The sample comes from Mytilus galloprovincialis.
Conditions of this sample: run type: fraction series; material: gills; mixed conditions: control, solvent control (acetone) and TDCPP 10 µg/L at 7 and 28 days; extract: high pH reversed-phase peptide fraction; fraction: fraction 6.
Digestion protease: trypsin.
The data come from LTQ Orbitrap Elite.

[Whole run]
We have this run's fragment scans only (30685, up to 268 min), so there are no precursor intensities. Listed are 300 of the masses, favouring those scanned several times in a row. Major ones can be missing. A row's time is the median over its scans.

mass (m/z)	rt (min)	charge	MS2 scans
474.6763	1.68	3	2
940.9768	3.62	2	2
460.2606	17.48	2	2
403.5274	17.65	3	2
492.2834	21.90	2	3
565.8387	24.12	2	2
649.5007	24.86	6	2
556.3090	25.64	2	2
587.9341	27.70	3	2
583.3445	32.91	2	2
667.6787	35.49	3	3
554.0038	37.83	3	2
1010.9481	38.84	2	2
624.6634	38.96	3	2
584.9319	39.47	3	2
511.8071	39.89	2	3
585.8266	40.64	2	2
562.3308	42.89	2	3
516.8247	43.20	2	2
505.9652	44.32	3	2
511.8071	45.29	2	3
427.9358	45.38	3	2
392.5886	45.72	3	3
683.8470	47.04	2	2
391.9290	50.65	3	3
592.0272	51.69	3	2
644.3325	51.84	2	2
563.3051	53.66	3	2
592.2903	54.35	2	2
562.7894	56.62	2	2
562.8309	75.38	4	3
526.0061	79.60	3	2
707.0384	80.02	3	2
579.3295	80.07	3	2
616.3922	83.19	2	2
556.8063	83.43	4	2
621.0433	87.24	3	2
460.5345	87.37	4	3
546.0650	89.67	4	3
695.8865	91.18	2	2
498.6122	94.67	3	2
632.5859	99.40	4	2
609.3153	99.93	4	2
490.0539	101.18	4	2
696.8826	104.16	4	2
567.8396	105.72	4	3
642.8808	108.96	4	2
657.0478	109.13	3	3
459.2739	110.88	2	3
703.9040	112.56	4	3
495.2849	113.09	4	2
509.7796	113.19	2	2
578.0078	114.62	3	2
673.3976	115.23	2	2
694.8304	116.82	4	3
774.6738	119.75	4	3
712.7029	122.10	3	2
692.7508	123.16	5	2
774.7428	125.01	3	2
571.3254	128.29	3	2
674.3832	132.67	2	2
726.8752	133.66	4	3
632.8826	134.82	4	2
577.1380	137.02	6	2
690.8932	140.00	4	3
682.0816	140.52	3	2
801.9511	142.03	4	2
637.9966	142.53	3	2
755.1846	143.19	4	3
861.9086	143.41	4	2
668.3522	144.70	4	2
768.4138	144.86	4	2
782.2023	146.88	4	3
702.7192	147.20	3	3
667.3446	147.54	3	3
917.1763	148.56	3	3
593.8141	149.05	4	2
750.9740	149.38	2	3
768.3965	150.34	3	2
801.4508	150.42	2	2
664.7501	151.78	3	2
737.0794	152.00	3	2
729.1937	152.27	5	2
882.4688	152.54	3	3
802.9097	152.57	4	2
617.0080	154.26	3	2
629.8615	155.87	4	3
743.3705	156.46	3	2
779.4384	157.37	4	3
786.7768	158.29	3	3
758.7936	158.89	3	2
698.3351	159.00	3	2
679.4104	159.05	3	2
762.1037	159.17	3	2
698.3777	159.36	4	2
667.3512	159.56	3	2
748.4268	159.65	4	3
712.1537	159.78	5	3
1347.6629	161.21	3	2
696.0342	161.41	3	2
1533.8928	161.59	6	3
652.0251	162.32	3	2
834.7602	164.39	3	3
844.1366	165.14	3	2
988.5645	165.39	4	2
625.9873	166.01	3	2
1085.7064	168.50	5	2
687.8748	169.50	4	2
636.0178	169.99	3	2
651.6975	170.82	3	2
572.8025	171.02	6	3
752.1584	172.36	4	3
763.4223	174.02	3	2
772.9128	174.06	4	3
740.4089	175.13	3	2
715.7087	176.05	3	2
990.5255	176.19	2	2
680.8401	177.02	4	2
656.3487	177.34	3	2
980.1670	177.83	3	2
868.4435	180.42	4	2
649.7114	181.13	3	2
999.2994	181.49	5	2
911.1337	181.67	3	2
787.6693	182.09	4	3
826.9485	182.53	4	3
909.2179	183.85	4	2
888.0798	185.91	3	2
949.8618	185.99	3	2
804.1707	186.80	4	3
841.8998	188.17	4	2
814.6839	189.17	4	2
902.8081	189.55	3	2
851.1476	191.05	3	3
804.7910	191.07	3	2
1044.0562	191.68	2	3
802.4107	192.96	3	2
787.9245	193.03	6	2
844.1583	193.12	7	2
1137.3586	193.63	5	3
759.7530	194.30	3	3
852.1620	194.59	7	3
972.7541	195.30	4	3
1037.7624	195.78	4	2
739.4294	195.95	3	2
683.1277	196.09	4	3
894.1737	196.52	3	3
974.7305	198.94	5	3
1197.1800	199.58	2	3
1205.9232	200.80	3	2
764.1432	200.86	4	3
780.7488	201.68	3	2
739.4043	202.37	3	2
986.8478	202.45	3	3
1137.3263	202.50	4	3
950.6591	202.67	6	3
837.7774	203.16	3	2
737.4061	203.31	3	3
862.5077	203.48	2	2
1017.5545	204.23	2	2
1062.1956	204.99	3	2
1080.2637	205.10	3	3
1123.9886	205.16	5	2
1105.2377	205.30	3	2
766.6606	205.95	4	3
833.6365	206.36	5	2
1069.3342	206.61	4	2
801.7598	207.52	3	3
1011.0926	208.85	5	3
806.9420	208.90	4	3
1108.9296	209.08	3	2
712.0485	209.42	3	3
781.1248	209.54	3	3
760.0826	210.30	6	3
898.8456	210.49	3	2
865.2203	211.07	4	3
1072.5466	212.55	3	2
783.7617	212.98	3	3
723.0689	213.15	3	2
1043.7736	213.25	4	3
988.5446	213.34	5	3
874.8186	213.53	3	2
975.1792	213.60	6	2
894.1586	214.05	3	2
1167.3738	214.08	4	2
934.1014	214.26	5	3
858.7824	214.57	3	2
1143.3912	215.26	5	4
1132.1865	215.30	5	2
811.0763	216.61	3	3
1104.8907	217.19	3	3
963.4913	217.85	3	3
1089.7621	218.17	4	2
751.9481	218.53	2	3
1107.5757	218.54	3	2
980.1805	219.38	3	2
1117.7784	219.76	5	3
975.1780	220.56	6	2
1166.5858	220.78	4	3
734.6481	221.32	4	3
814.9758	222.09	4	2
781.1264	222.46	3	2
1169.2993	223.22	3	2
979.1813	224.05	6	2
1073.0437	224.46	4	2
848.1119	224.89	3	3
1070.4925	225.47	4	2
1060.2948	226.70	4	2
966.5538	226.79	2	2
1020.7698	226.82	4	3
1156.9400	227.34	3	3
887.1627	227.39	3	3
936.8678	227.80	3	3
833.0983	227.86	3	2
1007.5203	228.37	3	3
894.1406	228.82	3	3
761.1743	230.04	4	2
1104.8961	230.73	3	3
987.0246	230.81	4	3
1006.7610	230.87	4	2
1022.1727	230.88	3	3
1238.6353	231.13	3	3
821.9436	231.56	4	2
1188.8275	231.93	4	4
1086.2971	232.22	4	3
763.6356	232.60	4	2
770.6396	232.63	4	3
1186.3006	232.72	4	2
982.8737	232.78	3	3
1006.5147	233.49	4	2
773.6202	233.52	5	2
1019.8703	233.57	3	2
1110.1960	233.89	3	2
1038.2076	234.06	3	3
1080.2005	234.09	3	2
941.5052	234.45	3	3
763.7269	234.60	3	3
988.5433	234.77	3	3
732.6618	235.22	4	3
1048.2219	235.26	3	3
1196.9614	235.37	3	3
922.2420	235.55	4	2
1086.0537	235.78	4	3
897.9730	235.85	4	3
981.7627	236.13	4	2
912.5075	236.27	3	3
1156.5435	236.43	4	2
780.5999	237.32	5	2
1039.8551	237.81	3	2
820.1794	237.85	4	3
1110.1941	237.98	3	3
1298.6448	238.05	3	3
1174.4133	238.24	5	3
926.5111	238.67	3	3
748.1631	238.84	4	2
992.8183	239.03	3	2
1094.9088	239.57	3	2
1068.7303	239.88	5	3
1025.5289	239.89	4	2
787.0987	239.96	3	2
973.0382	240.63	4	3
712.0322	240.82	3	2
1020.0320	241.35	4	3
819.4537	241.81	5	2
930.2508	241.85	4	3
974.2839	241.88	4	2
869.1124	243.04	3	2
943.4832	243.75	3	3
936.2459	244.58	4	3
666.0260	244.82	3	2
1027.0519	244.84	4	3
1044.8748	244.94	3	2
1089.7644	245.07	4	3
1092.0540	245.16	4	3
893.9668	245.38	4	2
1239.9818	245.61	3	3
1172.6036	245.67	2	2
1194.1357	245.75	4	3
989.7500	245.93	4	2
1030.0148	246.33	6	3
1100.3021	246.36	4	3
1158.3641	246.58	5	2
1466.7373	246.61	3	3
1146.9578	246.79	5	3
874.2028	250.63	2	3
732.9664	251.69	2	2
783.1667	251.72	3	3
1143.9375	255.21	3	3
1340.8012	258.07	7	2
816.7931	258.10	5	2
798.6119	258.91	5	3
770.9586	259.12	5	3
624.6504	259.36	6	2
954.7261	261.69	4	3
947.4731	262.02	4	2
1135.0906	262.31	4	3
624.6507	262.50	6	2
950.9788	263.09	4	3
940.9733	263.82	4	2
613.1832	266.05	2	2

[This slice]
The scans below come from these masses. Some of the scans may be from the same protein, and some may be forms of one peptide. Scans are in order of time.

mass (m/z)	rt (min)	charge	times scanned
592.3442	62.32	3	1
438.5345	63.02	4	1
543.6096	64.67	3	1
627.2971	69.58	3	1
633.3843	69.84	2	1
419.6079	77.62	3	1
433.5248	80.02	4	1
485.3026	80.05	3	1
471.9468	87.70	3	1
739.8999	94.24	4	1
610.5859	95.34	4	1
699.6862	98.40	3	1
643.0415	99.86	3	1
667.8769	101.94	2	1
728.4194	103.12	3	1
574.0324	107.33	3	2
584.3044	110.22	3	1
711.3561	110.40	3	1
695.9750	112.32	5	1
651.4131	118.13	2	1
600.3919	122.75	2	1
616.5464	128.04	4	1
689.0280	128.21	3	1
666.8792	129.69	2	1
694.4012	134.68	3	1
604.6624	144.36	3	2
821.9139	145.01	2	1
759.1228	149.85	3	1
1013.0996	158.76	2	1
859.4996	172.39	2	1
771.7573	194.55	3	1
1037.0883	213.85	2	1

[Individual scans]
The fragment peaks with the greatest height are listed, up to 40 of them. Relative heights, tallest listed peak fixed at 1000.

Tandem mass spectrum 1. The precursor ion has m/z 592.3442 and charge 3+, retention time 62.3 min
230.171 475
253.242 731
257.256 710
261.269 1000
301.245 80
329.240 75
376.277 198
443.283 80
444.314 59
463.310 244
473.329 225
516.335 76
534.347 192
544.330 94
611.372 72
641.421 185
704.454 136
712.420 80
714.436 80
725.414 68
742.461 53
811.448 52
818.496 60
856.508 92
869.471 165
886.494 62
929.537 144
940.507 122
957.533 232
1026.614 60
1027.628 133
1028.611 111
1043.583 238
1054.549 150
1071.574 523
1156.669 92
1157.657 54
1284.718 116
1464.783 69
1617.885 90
Top candidate: [TMT6plex]-LRENSGANIGASK[TMT6plex], probability 0.99
What each peak is: 230.171 [whole tag]; 376.277 [y1]; 463.310 [y2]; 516.335 [y3-H2O]; 534.347 [y3]; 611.372 [b3-NH3]; 704.454 [y5]; 725.414 [b4-NH3]; 818.496 [y6]; 869.471 [b6-NH3]; 886.494 [b6]; 929.537 [a7]; 940.507 [b7-NH3]; 957.533 [b7]; 1043.583 [a8]; 1054.549 [b8-NH3]; 1071.574 [b8]

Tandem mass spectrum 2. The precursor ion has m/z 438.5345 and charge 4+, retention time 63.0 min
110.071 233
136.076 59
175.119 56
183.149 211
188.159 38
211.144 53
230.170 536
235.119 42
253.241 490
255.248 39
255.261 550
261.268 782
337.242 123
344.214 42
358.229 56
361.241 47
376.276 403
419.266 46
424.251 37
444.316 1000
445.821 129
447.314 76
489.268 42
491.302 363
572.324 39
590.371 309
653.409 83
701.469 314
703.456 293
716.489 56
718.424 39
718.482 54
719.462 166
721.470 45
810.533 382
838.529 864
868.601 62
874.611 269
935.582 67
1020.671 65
Top candidate: [TMT6plex]-NK[TMT6plex]HPIIVDK[TMT6plex], probability 0.99
What each peak is: 110.071 [imm. H]; 230.170 [whole tag]; 344.214 [b1]; 376.276 [y1]; 491.302 [y2]; 590.371 [y3]; 701.469 [b2]; 703.456 [y4]; 810.533 [a3]; 838.529 [b3]; 935.582 [b4]

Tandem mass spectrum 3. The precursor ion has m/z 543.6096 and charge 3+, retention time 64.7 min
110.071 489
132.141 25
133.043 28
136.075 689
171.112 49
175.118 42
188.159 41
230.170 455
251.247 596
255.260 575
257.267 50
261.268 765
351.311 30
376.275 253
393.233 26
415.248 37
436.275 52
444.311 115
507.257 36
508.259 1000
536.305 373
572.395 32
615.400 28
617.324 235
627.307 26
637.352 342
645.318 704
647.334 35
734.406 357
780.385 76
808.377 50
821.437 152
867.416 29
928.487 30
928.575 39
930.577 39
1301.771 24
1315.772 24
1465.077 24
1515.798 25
Top candidate: [TMT6plex]-YDHYSPTC[Carbamidomethyl]K[TMT6plex], probability 0.99
What each peak is: 110.071 [imm. H]; 133.043 [imm. C(cam)]; 136.075 [imm. Y]; 230.170 [whole tag]; 376.275 [y1]; 393.233 [b1]; 508.259 [b2]; 536.305 [y2]; 617.324 [a3]; 627.307 [b3-H2O]; 637.352 [y3]; 645.318 [b3]; 734.406 [y4]; 780.385 [a4]; 808.377 [b4]; 821.437 [y5]

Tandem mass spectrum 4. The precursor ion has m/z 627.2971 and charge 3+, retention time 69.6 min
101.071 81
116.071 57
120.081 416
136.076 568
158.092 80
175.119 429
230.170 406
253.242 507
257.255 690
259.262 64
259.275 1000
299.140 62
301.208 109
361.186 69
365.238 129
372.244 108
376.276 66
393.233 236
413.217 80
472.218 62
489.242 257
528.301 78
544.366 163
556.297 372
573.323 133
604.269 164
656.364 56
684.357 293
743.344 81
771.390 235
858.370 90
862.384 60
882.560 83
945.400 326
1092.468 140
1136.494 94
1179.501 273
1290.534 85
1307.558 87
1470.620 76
Top candidate: [TMT6plex]-YYQSFSDRDNAER, probability 0.99
What each peak is: 101.071 [imm. Q]; 120.081 [imm. F]; 136.076 [imm. Y]; 158.092 [y1-NH3]; 175.119 [y1]; 230.170 [whole tag]; 365.238 [a1]; 393.233 [b1]; 472.218 [y4-NH3]; 489.242 [y4]; 528.301 [a2]; 556.297 [b2]; 604.269 [y5]; 656.364 [a3]; 684.357 [b3]; 743.344 [y6-NH3]; 771.390 [b4]; 858.370 [y7-NH3]; 945.400 [y8-NH3]; 1092.468 [y9-NH3]; 1179.501 [y10-NH3]; 1307.558 [y11-NH3]; 1470.620 [y12-NH3]

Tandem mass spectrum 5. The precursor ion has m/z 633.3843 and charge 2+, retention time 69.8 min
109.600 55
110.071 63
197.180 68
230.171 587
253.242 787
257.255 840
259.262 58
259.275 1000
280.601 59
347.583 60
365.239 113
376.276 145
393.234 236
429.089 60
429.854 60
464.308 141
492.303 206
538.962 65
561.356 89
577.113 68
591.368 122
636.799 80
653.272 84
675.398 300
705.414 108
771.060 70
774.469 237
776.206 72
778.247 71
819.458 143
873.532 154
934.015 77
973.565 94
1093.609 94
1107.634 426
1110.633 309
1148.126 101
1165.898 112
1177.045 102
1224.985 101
Top candidate: [TMT6plex]-YVVNNAK[TMT6plex], probability 0.99
What each peak is: 230.171 [whole tag]; 365.239 [a1]; 376.276 [y1]; 393.234 [b1]; 464.308 [a2]; 492.303 [b2]; 561.356 [y3]; 591.368 [b3]; 675.398 [y4]; 705.414 [b4]; 774.469 [y5]; 819.458 [b5]; 873.532 [y6]

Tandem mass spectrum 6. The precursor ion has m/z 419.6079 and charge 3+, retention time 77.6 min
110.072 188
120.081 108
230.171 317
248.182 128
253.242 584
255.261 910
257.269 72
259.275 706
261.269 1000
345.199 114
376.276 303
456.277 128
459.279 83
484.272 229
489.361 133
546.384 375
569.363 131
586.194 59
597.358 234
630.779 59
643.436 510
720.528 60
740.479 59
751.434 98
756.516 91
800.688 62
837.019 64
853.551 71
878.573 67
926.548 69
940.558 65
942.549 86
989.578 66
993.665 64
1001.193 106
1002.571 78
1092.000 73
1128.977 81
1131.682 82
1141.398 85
Top candidate: [TMT6plex]-DRLPGIK[TMT6plex], probability 0.98
What each peak is: 230.171 [whole tag]; 345.199 [b1]; 376.276 [y1]; 484.272 [b2-NH3]; 489.361 [y2]; 546.384 [y3]; 597.358 [b3-NH3]; 643.436 [y4]; 751.434 [b5-NH3]; 756.516 [y5]

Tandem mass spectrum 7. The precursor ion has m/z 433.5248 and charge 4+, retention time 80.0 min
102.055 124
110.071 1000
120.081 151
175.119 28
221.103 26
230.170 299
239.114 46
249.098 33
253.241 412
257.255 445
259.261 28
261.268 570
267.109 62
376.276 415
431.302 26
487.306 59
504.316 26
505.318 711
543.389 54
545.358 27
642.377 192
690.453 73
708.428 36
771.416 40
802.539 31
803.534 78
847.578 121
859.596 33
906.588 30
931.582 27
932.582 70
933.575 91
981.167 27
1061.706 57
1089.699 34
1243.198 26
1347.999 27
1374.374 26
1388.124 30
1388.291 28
Top candidate: [TMT6plex]-K[TMT6plex]IFLEHEK[TMT6plex], probability 0.99
What each peak is: 102.055 [imm. E]; 110.071 [imm. H]; 120.081 [imm. F]; 230.170 [whole tag]; 239.114 [int EH-CO]; 249.098 [int EH-H2O]; 267.109 [int EH]; 376.276 [y1]; 487.306 [y2-H2O]; 505.318 [y2]; 545.358 [b5 2+]; 642.377 [y3]; 771.416 [y4]; 847.578 [b3]; 1061.706 [a5]; 1089.699 [b5]

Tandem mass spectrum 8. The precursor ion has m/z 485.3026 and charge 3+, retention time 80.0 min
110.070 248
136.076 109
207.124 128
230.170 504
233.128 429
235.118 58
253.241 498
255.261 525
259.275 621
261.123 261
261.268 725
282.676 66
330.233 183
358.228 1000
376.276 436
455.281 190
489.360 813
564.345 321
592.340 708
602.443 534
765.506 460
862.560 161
Top candidate: [TMT6plex]-QPHPYILK[TMT6plex], probability 0.99
What each peak is: 110.070 [imm. H]; 136.076 [imm. Y]; 207.124 [int PH-CO]; 230.170 [whole tag]; 233.128 [int PY-CO]; 235.118 [int PH]; 261.123 [int PY]; 330.233 [a1]; 358.228 [b1]; 376.276 [y1]; 455.281 [b2]; 489.360 [y2]; 564.345 [a3]; 592.340 [b3]; 602.443 [y3]; 765.506 [y4]; 862.560 [y5]

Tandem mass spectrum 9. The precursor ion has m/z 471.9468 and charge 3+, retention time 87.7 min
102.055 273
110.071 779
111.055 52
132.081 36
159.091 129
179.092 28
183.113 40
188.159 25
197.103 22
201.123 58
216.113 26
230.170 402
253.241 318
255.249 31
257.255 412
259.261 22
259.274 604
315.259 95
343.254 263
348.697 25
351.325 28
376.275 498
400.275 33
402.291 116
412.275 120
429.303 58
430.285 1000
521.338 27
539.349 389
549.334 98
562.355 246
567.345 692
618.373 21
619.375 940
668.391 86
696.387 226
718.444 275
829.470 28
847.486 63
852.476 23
Top candidate: [TMT6plex]-LSHEVGWK[TMT6plex], probability 0.99
What each peak is: 102.055 [imm. E]; 110.071 [imm. H]; 159.091 [imm. W]; 230.170 [whole tag]; 315.259 [a1]; 343.254 [b1]; 348.697 [b4 2+]; 376.275 [y1]; 402.291 [a2]; 412.275 [b2-H2O]; 430.285 [b2]; 539.349 [a3]; 549.334 [b3-H2O]; 562.355 [y2]; 567.345 [b3]; 619.375 [y3]; 668.391 [a4]; 696.387 [b4]; 718.444 [y4]; 829.470 [y5-H2O]; 847.486 [y5]; 852.476 [b6]

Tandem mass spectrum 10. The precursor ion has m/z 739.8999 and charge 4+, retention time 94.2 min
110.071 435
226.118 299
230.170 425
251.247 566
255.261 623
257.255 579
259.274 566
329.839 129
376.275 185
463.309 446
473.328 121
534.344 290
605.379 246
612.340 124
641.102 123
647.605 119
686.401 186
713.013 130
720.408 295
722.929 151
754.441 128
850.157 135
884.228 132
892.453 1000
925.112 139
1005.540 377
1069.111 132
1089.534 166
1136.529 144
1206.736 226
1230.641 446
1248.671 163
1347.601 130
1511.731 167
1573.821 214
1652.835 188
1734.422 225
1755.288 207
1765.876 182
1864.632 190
Top candidate: [TMT6plex]-K[TMT6plex]AQSQMDHGATLPQLGDDAASK[TMT6plex], probability 0.90
What each peak is: 110.071 [imm. H]; 230.170 [whole tag]; 376.275 [y1]; 463.309 [y2]; 534.344 [y3]; 605.379 [y4]; 720.408 [y5]; 892.453 [y7]; 1005.540 [y8]; 1230.641 [y10]

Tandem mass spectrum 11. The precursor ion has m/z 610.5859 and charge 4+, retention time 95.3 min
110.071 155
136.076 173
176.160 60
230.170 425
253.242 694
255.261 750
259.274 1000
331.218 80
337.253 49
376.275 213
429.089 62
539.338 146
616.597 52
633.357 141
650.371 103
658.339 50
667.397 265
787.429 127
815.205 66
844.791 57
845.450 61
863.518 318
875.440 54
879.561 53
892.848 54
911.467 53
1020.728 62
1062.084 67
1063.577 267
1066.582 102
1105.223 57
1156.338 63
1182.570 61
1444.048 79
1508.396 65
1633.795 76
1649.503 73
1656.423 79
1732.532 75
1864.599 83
Top candidate: [TMT6plex]-TYRPGVELC[Carbamidomethyl]RDPVQYK[TMT6plex], probability 0.90
What each peak is: 136.076 [imm. Y]; 230.170 [whole tag]; 331.218 [b1]; 376.275 [y1]; 539.338 [y2]; 633.357 [b3-NH3]; 667.397 [y3]; 787.429 [b5-NH3]; 863.518 [y5]

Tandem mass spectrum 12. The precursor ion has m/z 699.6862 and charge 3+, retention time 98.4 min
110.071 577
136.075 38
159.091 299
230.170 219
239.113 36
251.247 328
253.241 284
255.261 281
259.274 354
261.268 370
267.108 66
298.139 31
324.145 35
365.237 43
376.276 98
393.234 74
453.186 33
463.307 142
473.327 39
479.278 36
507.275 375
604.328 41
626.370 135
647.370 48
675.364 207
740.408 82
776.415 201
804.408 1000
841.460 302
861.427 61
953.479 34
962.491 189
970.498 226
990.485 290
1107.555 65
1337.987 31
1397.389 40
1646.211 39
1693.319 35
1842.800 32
Top candidate: [TMT6plex]-YNPAEWHETNYSK[TMT6plex], probability 0.99
What each peak is: 110.071 [imm. H]; 136.075 [imm. Y]; 159.091 [imm. W]; 230.170 [whole tag]; 239.113 [int HE-CO]; 267.108 [int HE]; 298.139 [int PAE]; 324.145 [int WH]; 365.237 [a1]; 376.276 [y1]; 393.234 [b1]; 453.186 [int EWH]; 463.307 [y2]; 479.278 [a2]; 507.275 [b2]; 604.328 [b3]; 626.370 [y3]; 647.370 [a4]; 675.364 [b4]; 740.408 [y4]; 776.415 [a5]; 804.408 [b5]; 841.460 [y5]; 953.479 [y6-NH3]; 962.491 [a6]; 970.498 [y6]; 990.485 [b6]; 1107.555 [y7]

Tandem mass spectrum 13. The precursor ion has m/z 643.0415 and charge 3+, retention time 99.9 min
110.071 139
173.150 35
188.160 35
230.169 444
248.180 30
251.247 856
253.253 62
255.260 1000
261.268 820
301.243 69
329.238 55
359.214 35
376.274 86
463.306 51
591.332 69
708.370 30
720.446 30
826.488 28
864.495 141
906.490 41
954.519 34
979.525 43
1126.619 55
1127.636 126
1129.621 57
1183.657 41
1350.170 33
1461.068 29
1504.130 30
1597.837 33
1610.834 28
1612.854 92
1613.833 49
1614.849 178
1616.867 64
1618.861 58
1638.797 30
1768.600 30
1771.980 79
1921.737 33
Top candidate: [TMT6plex]-VFDK[TMT6plex]DGSGSISK[TMT6plex], probability 0.90
What each peak is: 230.169 [whole tag]; 301.243 [a1]; 329.238 [b1]; 376.274 [y1]; 463.306 [y2]; 591.332 [b3]; 720.446 [y5]; 864.495 [y7]; 979.525 [y8]

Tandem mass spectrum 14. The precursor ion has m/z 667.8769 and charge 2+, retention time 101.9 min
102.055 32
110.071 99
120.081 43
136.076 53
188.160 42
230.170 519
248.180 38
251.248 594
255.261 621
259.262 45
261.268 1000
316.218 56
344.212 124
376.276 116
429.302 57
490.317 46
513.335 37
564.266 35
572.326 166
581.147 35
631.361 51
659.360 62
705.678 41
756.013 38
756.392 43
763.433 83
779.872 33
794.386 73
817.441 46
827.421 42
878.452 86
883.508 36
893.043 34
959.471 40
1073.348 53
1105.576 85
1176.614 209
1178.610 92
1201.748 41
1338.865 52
Top candidate: [TMT6plex]-NLDSWNK[TMT6plex], probability 0.98
What each peak is: 230.170 [whole tag]; 316.218 [a1]; 344.212 [b1]; 376.276 [y1]; 429.302 [a2]; 490.317 [y2]; 572.326 [b3]; 631.361 [a4]; 659.360 [b4]; 763.433 [y4]; 827.421 [b5-H2O]; 878.452 [y5]; 959.471 [b6]

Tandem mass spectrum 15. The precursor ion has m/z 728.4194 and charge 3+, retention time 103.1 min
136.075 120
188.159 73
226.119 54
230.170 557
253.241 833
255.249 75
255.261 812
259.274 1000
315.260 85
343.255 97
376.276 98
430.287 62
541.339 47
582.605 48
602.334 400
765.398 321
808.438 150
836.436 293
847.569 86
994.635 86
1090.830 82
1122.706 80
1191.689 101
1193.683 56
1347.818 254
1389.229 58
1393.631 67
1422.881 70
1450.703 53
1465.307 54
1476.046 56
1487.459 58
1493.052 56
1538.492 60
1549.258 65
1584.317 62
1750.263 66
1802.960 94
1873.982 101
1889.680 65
Top candidate: [TMT6plex]-ISGDYAPQQFNK[TMT6plex]K[TMT6plex], probability 0.99
What each peak is: 136.075 [imm. Y]; 230.170 [whole tag]; 315.260 [a1]; 343.255 [b1]; 376.276 [y1]; 430.287 [b2]; 602.334 [b4]; 765.398 [b5]; 808.438 [a6]; 836.436 [b6]; 847.569 [y3]; 994.635 [y4]; 1122.706 [y5]; 1347.818 [y7]; 1450.703 [b11]

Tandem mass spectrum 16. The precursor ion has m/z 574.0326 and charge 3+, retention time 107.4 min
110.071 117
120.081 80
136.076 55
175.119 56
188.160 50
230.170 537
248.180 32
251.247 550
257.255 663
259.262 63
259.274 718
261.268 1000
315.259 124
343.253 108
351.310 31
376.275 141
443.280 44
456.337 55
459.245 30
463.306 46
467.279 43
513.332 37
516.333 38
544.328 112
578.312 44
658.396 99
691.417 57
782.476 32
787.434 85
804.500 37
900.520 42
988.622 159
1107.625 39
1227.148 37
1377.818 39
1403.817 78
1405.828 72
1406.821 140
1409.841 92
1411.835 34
Top candidate: [TMT6plex]-ILSDEISK[TMT6plex]K[TMT6plex], probability 0.85
What each peak is: 230.170 [whole tag]; 315.259 [a1]; 343.253 [b1]; 376.275 [y1]; 456.337 [b2]; 658.396 [b4]; 787.434 [b5]; 900.520 [b6]; 1377.818 [y8]

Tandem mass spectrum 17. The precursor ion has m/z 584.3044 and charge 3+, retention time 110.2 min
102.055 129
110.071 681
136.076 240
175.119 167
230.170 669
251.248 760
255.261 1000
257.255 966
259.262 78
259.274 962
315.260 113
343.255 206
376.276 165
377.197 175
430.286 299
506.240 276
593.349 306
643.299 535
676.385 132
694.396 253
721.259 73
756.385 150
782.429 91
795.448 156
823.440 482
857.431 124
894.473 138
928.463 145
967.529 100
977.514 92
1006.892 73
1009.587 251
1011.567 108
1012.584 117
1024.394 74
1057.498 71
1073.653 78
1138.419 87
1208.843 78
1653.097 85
Top candidate: [TMT6plex]-LSYTEATLHEAMR, probability 0.99
What each peak is: 102.055 [imm. E]; 110.071 [imm. H]; 136.076 [imm. Y]; 175.119 [y1]; 230.170 [whole tag]; 315.260 [a1]; 343.255 [b1]; 377.197 [y3]; 430.286 [b2]; 506.240 [y4]; 593.349 [b3]; 643.299 [y5]; 676.385 [b4-H2O]; 694.396 [b4]; 756.385 [y6]; 795.448 [a5]; 823.440 [b5]; 857.431 [y7]; 894.473 [b6]; 928.463 [y8]; 977.514 [b7-H2O]

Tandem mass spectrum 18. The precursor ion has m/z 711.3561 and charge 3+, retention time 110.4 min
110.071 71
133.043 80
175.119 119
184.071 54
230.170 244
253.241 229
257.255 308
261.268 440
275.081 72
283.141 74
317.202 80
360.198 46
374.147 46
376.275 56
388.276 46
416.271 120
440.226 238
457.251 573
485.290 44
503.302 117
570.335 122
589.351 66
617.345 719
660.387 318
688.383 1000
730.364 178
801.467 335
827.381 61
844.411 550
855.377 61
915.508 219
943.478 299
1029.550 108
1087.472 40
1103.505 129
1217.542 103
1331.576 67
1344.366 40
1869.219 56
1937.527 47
Top candidate: [TMT6plex]-SVSNALNNC[Carbamidomethyl]VNC[Carbamidomethyl]LPGQR, probability 0.99
What each peak is: 133.043 [imm. C(cam)]; 175.119 [y1]; 230.170 [whole tag]; 275.081 [int NC[Carbamidomethyl]]; 283.141 [int PGQ]; 317.202 [b1]; 360.198 [y3]; 374.147 [int NC[Carbamidomethyl]V]; 388.276 [a2]; 416.271 [b2]; 440.226 [y4-NH3]; 457.251 [y4]; 485.290 [b3-H2O]; 503.302 [b3]; 570.335 [y5]; 589.351 [a4]; 617.345 [b4]; 660.387 [a5]; 688.383 [b5]; 730.364 [y6]; 801.467 [b6]; 827.381 [y7-NH3]; 844.411 [y7]; 915.508 [b7]; 943.478 [y8]; 1029.550 [b8]; 1103.505 [y9]; 1217.542 [y10]

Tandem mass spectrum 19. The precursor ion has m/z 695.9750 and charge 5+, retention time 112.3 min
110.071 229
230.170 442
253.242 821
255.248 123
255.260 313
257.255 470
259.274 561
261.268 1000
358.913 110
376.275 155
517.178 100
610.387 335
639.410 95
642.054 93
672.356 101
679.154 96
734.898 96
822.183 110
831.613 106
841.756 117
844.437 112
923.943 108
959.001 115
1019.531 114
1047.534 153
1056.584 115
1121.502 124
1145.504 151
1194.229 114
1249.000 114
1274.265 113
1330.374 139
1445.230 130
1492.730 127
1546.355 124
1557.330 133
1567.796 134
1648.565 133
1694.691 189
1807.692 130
Top candidate: no peptide assigned

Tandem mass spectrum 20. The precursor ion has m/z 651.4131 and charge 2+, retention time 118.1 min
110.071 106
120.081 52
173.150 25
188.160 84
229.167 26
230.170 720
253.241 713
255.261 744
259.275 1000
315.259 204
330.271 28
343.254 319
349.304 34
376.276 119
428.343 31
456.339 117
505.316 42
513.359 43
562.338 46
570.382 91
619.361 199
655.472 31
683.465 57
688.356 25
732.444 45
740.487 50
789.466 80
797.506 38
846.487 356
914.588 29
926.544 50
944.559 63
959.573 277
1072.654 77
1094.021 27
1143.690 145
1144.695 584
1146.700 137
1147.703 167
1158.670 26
Top candidate: [TMT6plex]-LIGGLGGEK[TMT6plex], probability 0.99
What each peak is: 230.170 [whole tag]; 315.259 [a1]; 343.254 [b1]; 376.276 [y1]; 428.343 [a2]; 456.339 [b2]; 505.316 [y2]; 513.359 [b3]; 562.338 [y3]; 570.382 [b4]; 619.361 [y4]; 655.472 [a5]; 683.465 [b5]; 732.444 [y5]; 740.487 [b6]; 789.466 [y6]; 797.506 [b7]; 846.487 [y7]; 926.544 [b8]; 959.573 [y8]

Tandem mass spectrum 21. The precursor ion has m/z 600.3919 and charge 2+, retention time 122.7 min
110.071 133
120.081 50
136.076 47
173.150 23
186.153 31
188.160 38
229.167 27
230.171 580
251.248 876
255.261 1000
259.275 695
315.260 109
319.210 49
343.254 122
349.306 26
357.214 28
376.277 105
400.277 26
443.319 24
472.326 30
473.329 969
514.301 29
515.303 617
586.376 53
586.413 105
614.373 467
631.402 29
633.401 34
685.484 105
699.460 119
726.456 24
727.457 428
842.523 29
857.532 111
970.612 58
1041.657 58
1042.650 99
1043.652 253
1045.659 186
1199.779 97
Top candidate: [TMT6plex]-LGDVIPK[TMT6plex], probability 0.99
What each peak is: 230.171 [whole tag]; 315.260 [a1]; 343.254 [b1]; 376.277 [y1]; 400.277 [b2]; 473.329 [y2]; 515.303 [b3]; 586.376 [a4]; 586.413 [y3]; 614.373 [b4]; 685.484 [y4]; 699.460 [a5]; 727.457 [b5]; 857.532 [y6]; 1199.779 [p]

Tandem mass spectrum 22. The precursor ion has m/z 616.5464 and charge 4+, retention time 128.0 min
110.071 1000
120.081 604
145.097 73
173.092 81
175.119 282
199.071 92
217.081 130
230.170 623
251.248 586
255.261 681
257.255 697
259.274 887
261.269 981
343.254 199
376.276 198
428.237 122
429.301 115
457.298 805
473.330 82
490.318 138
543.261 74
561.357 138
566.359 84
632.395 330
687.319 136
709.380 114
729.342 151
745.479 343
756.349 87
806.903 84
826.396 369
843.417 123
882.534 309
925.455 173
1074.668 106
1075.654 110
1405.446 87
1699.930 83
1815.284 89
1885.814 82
Top candidate: [TMT6plex]-LNHDTDFFTANDPWDNRR, probability 0.90
What each peak is: 110.071 [imm. H]; 120.081 [imm. F]; 175.119 [y1]; 230.170 [whole tag]; 343.254 [b1]; 428.237 [y3-NH3]; 429.301 [a2]; 457.298 [b2]; 543.261 [y4-NH3]; 566.359 [a3]; 687.319 [y11-H2O 2+]; 709.380 [b4]; 729.342 [y5-NH3]; 826.396 [y6-NH3]; 843.417 [y6]; 925.455 [b6]

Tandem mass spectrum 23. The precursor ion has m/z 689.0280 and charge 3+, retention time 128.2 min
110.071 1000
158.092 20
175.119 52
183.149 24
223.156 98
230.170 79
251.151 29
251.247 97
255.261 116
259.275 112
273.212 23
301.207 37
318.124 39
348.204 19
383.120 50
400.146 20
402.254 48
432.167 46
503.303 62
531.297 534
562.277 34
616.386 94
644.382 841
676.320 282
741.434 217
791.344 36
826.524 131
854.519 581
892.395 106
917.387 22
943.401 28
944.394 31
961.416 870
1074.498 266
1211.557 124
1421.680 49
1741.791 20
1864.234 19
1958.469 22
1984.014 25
Top candidate: [TMT6plex]-ATEIPLHIS[Dehydrated]TDNLNC[Carbamidomethyl]R, probability 0.90
What each peak is: 110.071 [imm. H]; 158.092 [y1-NH3]; 175.119 [y1]; 223.156 [int LH-CO]; 230.170 [whole tag]; 251.151 [int LH]; 273.212 [a1]; 301.207 [b1]; 318.124 [y2-NH3]; 348.204 [int PLH]; 400.146 [int S[Dehydrated]TDN]; 402.254 [b2]; 432.167 [y3-NH3]; 503.303 [a3]; 531.297 [b3]; 562.277 [y4]; 616.386 [a4]; 644.382 [b4]; 676.320 [y5]; 741.434 [b5]; 791.344 [y6]; 826.524 [a6]; 854.519 [b6]; 892.395 [y7]; 943.401 [y8-H2O]; 944.394 [y8-NH3]; 961.416 [y8]; 1074.498 [y9]; 1211.557 [y10]

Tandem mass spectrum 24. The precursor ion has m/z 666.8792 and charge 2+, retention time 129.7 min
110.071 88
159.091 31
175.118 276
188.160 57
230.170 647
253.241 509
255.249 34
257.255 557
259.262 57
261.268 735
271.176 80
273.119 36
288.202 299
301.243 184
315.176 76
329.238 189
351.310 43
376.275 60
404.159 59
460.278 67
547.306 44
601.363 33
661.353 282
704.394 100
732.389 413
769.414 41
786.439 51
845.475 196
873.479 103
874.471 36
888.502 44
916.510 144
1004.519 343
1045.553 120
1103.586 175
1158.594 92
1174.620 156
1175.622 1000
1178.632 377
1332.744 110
Top candidate: [TMT6plex]-VMSNALAELR, probability 0.99
What each peak is: 175.118 [y1]; 230.170 [whole tag]; 271.176 [y2-NH3]; 273.119 [int SNA]; 288.202 [y2]; 301.243 [a1]; 329.238 [b1]; 404.159 [int MSNA]; 460.278 [b2]; 547.306 [b3]; 601.363 [y5]; 661.353 [b4]; 704.394 [a5]; 732.389 [b5]; 769.414 [y7-NH3]; 786.439 [y7]; 845.475 [b6]; 873.479 [y8]; 916.510 [b7]; 1004.519 [y9]; 1045.553 [b8]; 1332.744 [p]

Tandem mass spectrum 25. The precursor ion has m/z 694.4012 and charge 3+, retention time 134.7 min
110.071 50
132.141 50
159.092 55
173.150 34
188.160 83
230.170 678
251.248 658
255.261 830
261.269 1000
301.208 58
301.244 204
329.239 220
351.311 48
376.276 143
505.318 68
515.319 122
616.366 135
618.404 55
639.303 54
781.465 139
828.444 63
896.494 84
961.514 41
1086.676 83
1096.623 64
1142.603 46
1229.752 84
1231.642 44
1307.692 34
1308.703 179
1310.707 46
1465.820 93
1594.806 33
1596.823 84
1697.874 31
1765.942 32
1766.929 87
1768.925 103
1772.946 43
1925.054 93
Top candidate: [TMT6plex]-VWTPDK[TMT6plex]DYLEK[TMT6plex], probability 0.99
What each peak is: 159.092 [imm. W]; 230.170 [whole tag]; 301.244 [a1]; 329.239 [b1]; 376.276 [y1]; 505.318 [y2]; 515.319 [b2]; 616.366 [b3]; 618.404 [y3]; 781.465 [y4]; 828.444 [b5]; 896.494 [y5]; 961.514 [int PDK[TMT6plex]DYL]; 1465.820 [y8]

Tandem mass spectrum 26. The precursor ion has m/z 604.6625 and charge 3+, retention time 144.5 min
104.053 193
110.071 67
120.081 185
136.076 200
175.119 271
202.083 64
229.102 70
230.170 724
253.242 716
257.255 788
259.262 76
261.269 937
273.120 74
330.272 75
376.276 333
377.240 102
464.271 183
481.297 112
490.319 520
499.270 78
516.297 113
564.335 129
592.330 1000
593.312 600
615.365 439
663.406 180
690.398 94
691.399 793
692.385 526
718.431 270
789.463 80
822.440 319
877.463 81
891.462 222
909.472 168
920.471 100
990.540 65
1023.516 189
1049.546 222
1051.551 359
Top candidate: [TMT6plex]-FSQVMSNALDNK[TMT6plex], probability 0.99
What each peak is: 104.053 [imm. M]; 120.081 [imm. F]; 202.083 [int SN]; 230.170 [whole tag]; 273.120 [int SNA]; 376.276 [y1]; 377.240 [b1]; 464.271 [b2]; 490.319 [y2]; 564.335 [a3]; 592.330 [b3]; 663.406 [a4]; 691.399 [b4]; 718.431 [y4]; 789.463 [y5]; 822.440 [b5]; 891.462 [b6-H2O]; 909.472 [b6]; 990.540 [y7]; 1023.516 [b7]

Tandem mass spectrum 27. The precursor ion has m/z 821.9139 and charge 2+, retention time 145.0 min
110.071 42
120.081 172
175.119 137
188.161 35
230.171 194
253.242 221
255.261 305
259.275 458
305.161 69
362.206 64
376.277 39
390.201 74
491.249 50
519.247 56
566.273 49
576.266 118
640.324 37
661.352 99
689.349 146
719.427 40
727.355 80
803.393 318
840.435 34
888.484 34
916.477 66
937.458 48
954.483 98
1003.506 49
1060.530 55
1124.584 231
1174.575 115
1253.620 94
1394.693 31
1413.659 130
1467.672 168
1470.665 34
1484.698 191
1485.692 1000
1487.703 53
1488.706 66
Top candidate: [TMT6plex]-C[Carbamidomethyl]EGINISGNFFR, probability 0.99
What each peak is: 120.081 [imm. F]; 175.119 [y1]; 230.171 [whole tag]; 305.161 [y2-NH3]; 362.206 [a1]; 390.201 [b1]; 491.249 [a2]; 519.247 [b2]; 566.273 [y4-NH3]; 576.266 [b3]; 640.324 [y5]; 661.352 [a4]; 689.349 [b4]; 727.355 [y6]; 803.393 [b5]; 840.435 [y7]; 888.484 [a6]; 916.477 [b6]; 937.458 [y8-NH3]; 954.483 [y8]; 1003.506 [b7]; 1060.530 [b8]; 1124.584 [y10]; 1174.575 [b9]; 1253.620 [y11]

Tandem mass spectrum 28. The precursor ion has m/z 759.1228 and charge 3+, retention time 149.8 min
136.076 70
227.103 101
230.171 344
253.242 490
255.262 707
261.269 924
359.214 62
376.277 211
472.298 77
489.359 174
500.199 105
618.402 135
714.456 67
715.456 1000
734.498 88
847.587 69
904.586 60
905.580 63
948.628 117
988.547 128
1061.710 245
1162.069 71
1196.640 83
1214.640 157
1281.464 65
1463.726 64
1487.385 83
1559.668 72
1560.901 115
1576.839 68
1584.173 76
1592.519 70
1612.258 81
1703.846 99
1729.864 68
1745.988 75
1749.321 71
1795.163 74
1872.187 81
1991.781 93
Top candidate: [TMT6plex]-FK[TMT6plex]ITLPEGTDPELK[TMT6plex], probability 0.99
What each peak is: 230.171 [whole tag]; 376.277 [y1]; 489.359 [y2]; 500.199 [int PEGTD]; 618.402 [y3]; 715.456 [y4]; 734.498 [b2]; 847.587 [b3]; 948.628 [b4]; 988.547 [y7]; 1061.710 [b5]; 1196.640 [y9-H2O]; 1214.640 [y9]; 1560.901 [b10]

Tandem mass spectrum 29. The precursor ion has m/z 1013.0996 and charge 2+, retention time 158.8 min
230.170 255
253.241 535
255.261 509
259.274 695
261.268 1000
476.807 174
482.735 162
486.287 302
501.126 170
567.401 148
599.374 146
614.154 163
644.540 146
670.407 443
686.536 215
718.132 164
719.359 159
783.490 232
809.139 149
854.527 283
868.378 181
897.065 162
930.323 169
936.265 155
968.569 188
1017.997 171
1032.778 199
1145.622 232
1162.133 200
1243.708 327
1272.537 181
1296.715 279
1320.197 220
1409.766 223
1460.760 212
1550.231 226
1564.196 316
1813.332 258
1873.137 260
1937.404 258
Top candidate: no reliable match

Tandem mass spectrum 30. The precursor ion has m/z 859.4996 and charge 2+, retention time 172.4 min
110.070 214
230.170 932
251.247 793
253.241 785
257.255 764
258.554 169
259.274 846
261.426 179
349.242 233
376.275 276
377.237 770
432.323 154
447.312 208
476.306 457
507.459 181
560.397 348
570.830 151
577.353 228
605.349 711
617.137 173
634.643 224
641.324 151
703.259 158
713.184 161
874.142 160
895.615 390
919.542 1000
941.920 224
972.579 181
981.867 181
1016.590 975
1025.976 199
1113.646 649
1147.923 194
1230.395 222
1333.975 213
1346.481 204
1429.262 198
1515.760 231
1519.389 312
Top candidate: [TMT6plex]-FVEPPPFDLAK[TMT6plex], probability 0.99
What each peak is: 230.170 [whole tag]; 349.242 [a1]; 376.275 [y1]; 377.237 [b1]; 447.312 [y2]; 476.306 [b2]; 560.397 [y3]; 577.353 [a3]; 605.349 [b3]; 641.324 [int PPFDLA]; 919.542 [y6]; 1016.590 [y7]; 1113.646 [y8]

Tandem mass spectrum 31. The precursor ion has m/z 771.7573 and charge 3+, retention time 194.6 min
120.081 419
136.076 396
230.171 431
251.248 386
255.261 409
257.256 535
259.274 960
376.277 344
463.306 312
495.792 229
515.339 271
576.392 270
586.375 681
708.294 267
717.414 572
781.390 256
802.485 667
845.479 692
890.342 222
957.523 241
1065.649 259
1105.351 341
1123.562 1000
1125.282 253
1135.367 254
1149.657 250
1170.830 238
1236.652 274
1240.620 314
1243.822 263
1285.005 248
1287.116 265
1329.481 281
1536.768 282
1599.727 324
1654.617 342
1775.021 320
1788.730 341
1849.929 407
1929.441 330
Top candidate: [TMT6plex]-LATAMAGYDLFQPEISK[TMT6plex], probability 0.99
What each peak is: 120.081 [imm. F]; 136.076 [imm. Y]; 230.171 [whole tag]; 376.277 [y1]; 463.306 [y2]; 515.339 [b3]; 576.392 [y3]; 586.375 [b4]; 717.414 [b5]; 802.485 [y5]; 845.479 [b7]; 1123.562 [b9]; 1236.652 [b10]

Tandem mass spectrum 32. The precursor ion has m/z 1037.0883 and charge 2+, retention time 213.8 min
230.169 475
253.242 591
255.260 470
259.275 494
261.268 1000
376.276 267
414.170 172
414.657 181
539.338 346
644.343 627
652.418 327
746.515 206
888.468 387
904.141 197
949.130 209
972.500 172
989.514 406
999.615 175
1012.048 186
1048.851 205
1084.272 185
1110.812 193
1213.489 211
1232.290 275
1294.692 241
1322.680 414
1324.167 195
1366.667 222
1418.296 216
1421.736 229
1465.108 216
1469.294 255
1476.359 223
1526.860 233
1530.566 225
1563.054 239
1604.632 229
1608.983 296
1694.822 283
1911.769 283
Top candidate: [TMT6plex]-EGLDMLTIGYVIYK[TMT6plex], probability 0.99
What each peak is: 230.169 [whole tag]; 376.276 [y1]; 539.338 [y2]; 644.343 [b4]; 652.418 [y3]; 888.468 [b6]; 989.514 [b7]; 1294.692 [a10]; 1322.680 [b10]; 1421.736 [b11]; 1526.860 [y11-H2O]

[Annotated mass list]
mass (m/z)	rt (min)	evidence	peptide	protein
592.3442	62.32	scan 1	[TMT6plex]-LRENSGANIGASK[TMT6plex]	Sperm microtubule inner protein 1 C-terminal domain-containing protein (A0A8B6G6D6)
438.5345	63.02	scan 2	[TMT6plex]-NK[TMT6plex]HPIIVDK[TMT6plex]	Cancer susceptibility candidate protein 1 (A0A8B6E1P8)
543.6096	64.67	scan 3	[TMT6plex]-YDHYSPTC[Carbamidomethyl]K[TMT6plex]	Cancer susceptibility candidate protein 1 (A0A8B6E1P8)
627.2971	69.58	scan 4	[TMT6plex]-YYQSFSDRDNAER	Tektin (A0A8B6FPY5)
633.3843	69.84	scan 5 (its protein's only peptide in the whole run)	[TMT6plex]-YVVNNAK[TMT6plex]	Neutral cholesterol ester hydrolase 1 (A0A8B6DVU5) (rests on one peptide)
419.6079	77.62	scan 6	[TMT6plex]-DRLPGIK[TMT6plex]	Steroid 21-hydroxylase (A0A8B6CKP9)
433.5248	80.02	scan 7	[TMT6plex]-K[TMT6plex]IFLEHEK[TMT6plex]	Talin (A0A8B6F0P5)
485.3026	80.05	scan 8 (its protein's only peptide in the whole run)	[TMT6plex]-QPHPYILK[TMT6plex]	Uncharacterized protein (A0A8B6DHB8) (rests on one peptide)
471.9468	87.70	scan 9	[TMT6plex]-LSHEVGWK[TMT6plex]	Large ribosomal subunit protein uL13 (A0A8B6G7J5)
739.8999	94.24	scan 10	[TMT6plex]-K[TMT6plex]AQSQMDHGATLPQLGDDAASK[TMT6plex]	Talin (A0A8B6F0P5)
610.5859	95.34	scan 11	[TMT6plex]-TYRPGVELC[Carbamidomethyl]RDPVQYK[TMT6plex]	Tektin (A0A8B6FPY5)
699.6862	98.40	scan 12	[TMT6plex]-YNPAEWHETNYSK[TMT6plex]	Tektin (A0A8B6FPY5)
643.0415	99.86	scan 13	[TMT6plex]-VFDK[TMT6plex]DGSGSISK[TMT6plex]	Calmodulin (A0A8B6GK23)
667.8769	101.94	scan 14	[TMT6plex]-NLDSWNK[TMT6plex]	Dynein axonemal heavy chain 7 (A0A8B6FCI2)
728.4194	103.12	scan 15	[TMT6plex]-ISGDYAPQQFNK[TMT6plex]K[TMT6plex]	Sperm microtubule inner protein 1 C-terminal domain-containing protein (A0A8B6G6D6)
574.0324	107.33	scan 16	[TMT6plex]-ILSDEISK[TMT6plex]K[TMT6plex]	Dynein axonemal heavy chain 7 (A0A8B6FCI2)
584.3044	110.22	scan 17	[TMT6plex]-LSYTEATLHEAMR	Steroid 21-hydroxylase (A0A8B6CKP9)
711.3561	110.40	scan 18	[TMT6plex]-SVSNALNNC[Carbamidomethyl]VNC[Carbamidomethyl]LPGQR	Talin (A0A8B6F0P5)
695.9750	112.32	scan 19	unassigned	-
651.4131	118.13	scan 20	[TMT6plex]-LIGGLGGEK[TMT6plex]	Dynein axonemal heavy chain 7 (A0A8B6FCI2)
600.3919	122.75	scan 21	[TMT6plex]-LGDVIPK[TMT6plex]	Sperm microtubule inner protein 1 C-terminal domain-containing protein (A0A8B6G6D6)
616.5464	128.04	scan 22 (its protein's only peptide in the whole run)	[TMT6plex]-LNHDTDFFTANDPWDNRR	1,4-alpha-glucan branching enzyme (A0A8B6FC58) (rests on one peptide)
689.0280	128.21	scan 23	[TMT6plex]-ATEIPLHIS[Dehydrated]TDNLNC[Carbamidomethyl]R	Tektin (A0A8B6FPY5)
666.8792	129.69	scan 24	[TMT6plex]-VMSNALAELR	Talin (A0A8B6F0P5)
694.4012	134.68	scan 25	[TMT6plex]-VWTPDK[TMT6plex]DYLEK[TMT6plex]	Complex I-49kD (A0A8B6F6I0)
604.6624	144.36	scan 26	[TMT6plex]-FSQVMSNALDNK[TMT6plex]	Small ribosomal subunit protein uS13 (A0A8B6G0N3)
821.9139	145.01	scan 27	[TMT6plex]-C[Carbamidomethyl]EGINISGNFFR	Large ribosomal subunit protein uL13 (A0A8B6G7J5)
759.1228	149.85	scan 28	[TMT6plex]-FK[TMT6plex]ITLPEGTDPELK[TMT6plex]	Steroid 21-hydroxylase (A0A8B6CKP9)
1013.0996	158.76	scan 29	unassigned	-
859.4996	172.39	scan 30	[TMT6plex]-FVEPPPFDLAK[TMT6plex]	Dynein axonemal heavy chain 7 (A0A8B6FCI2)
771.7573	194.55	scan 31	[TMT6plex]-LATAMAGYDLFQPEISK[TMT6plex]	Dynein axonemal heavy chain 7 (A0A8B6FCI2)
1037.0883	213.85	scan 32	[TMT6plex]-EGLDMLTIGYVIYK[TMT6plex]	Calpain, invertebrate (A0A8B6BV54)

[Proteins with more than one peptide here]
- Scans 1, 15 and 21: 3 peptides of Sperm microtubule inner protein 1 C-terminal domain-containing protein (MGAL_10B024071, A0A8B6G6D6). These scans cover residues 33-45, 68-80 and 155-161 of its 193 residues.
- Scans 2 and 3: 2 peptides of Cancer susceptibility candidate protein 1 (MGAL_10B002333, A0A8B6E1P8). These scans cover residues 262-270 and 642-650 of its 797 residues.
- Scans 4, 11, 12 and 23: 4 peptides of Tektin (MGAL_10B089700, A0A8B6FPY5). These scans cover residues 53-78, 146-161 and 363-378 of its 449 residues.
- Scans 6, 17 and 28: 3 peptides of Steroid 21-hydroxylase (MGAL_10B020497, A0A8B6CKP9). These scans cover residues 360-366, 371-383 and 483-496 of its 519 residues.
- Scans 7, 10, 18 and 24: 4 peptides of Talin (MGAL_10B081162, A0A8B6F0P5). These scans cover residues 282-289, 523-544, 1039-1048 and 1204-1220 of its 1510 residues.
- Scans 9 and 27: 2 peptides of Large ribosomal subunit protein uL13 (MGAL_10B071448, A0A8B6G7J5). These scans cover residues 39-50 and 142-149 of its 203 residues.
- Scans 14, 16, 20, 30 and 31: 5 peptides of Dynein axonemal heavy chain 7 (MGAL_10B016039, A0A8B6FCI2). These scans cover residues 2335-2351, 2859-2867, 3157-3165, 3331-3337 and 3390-3400 of its 4006 residues.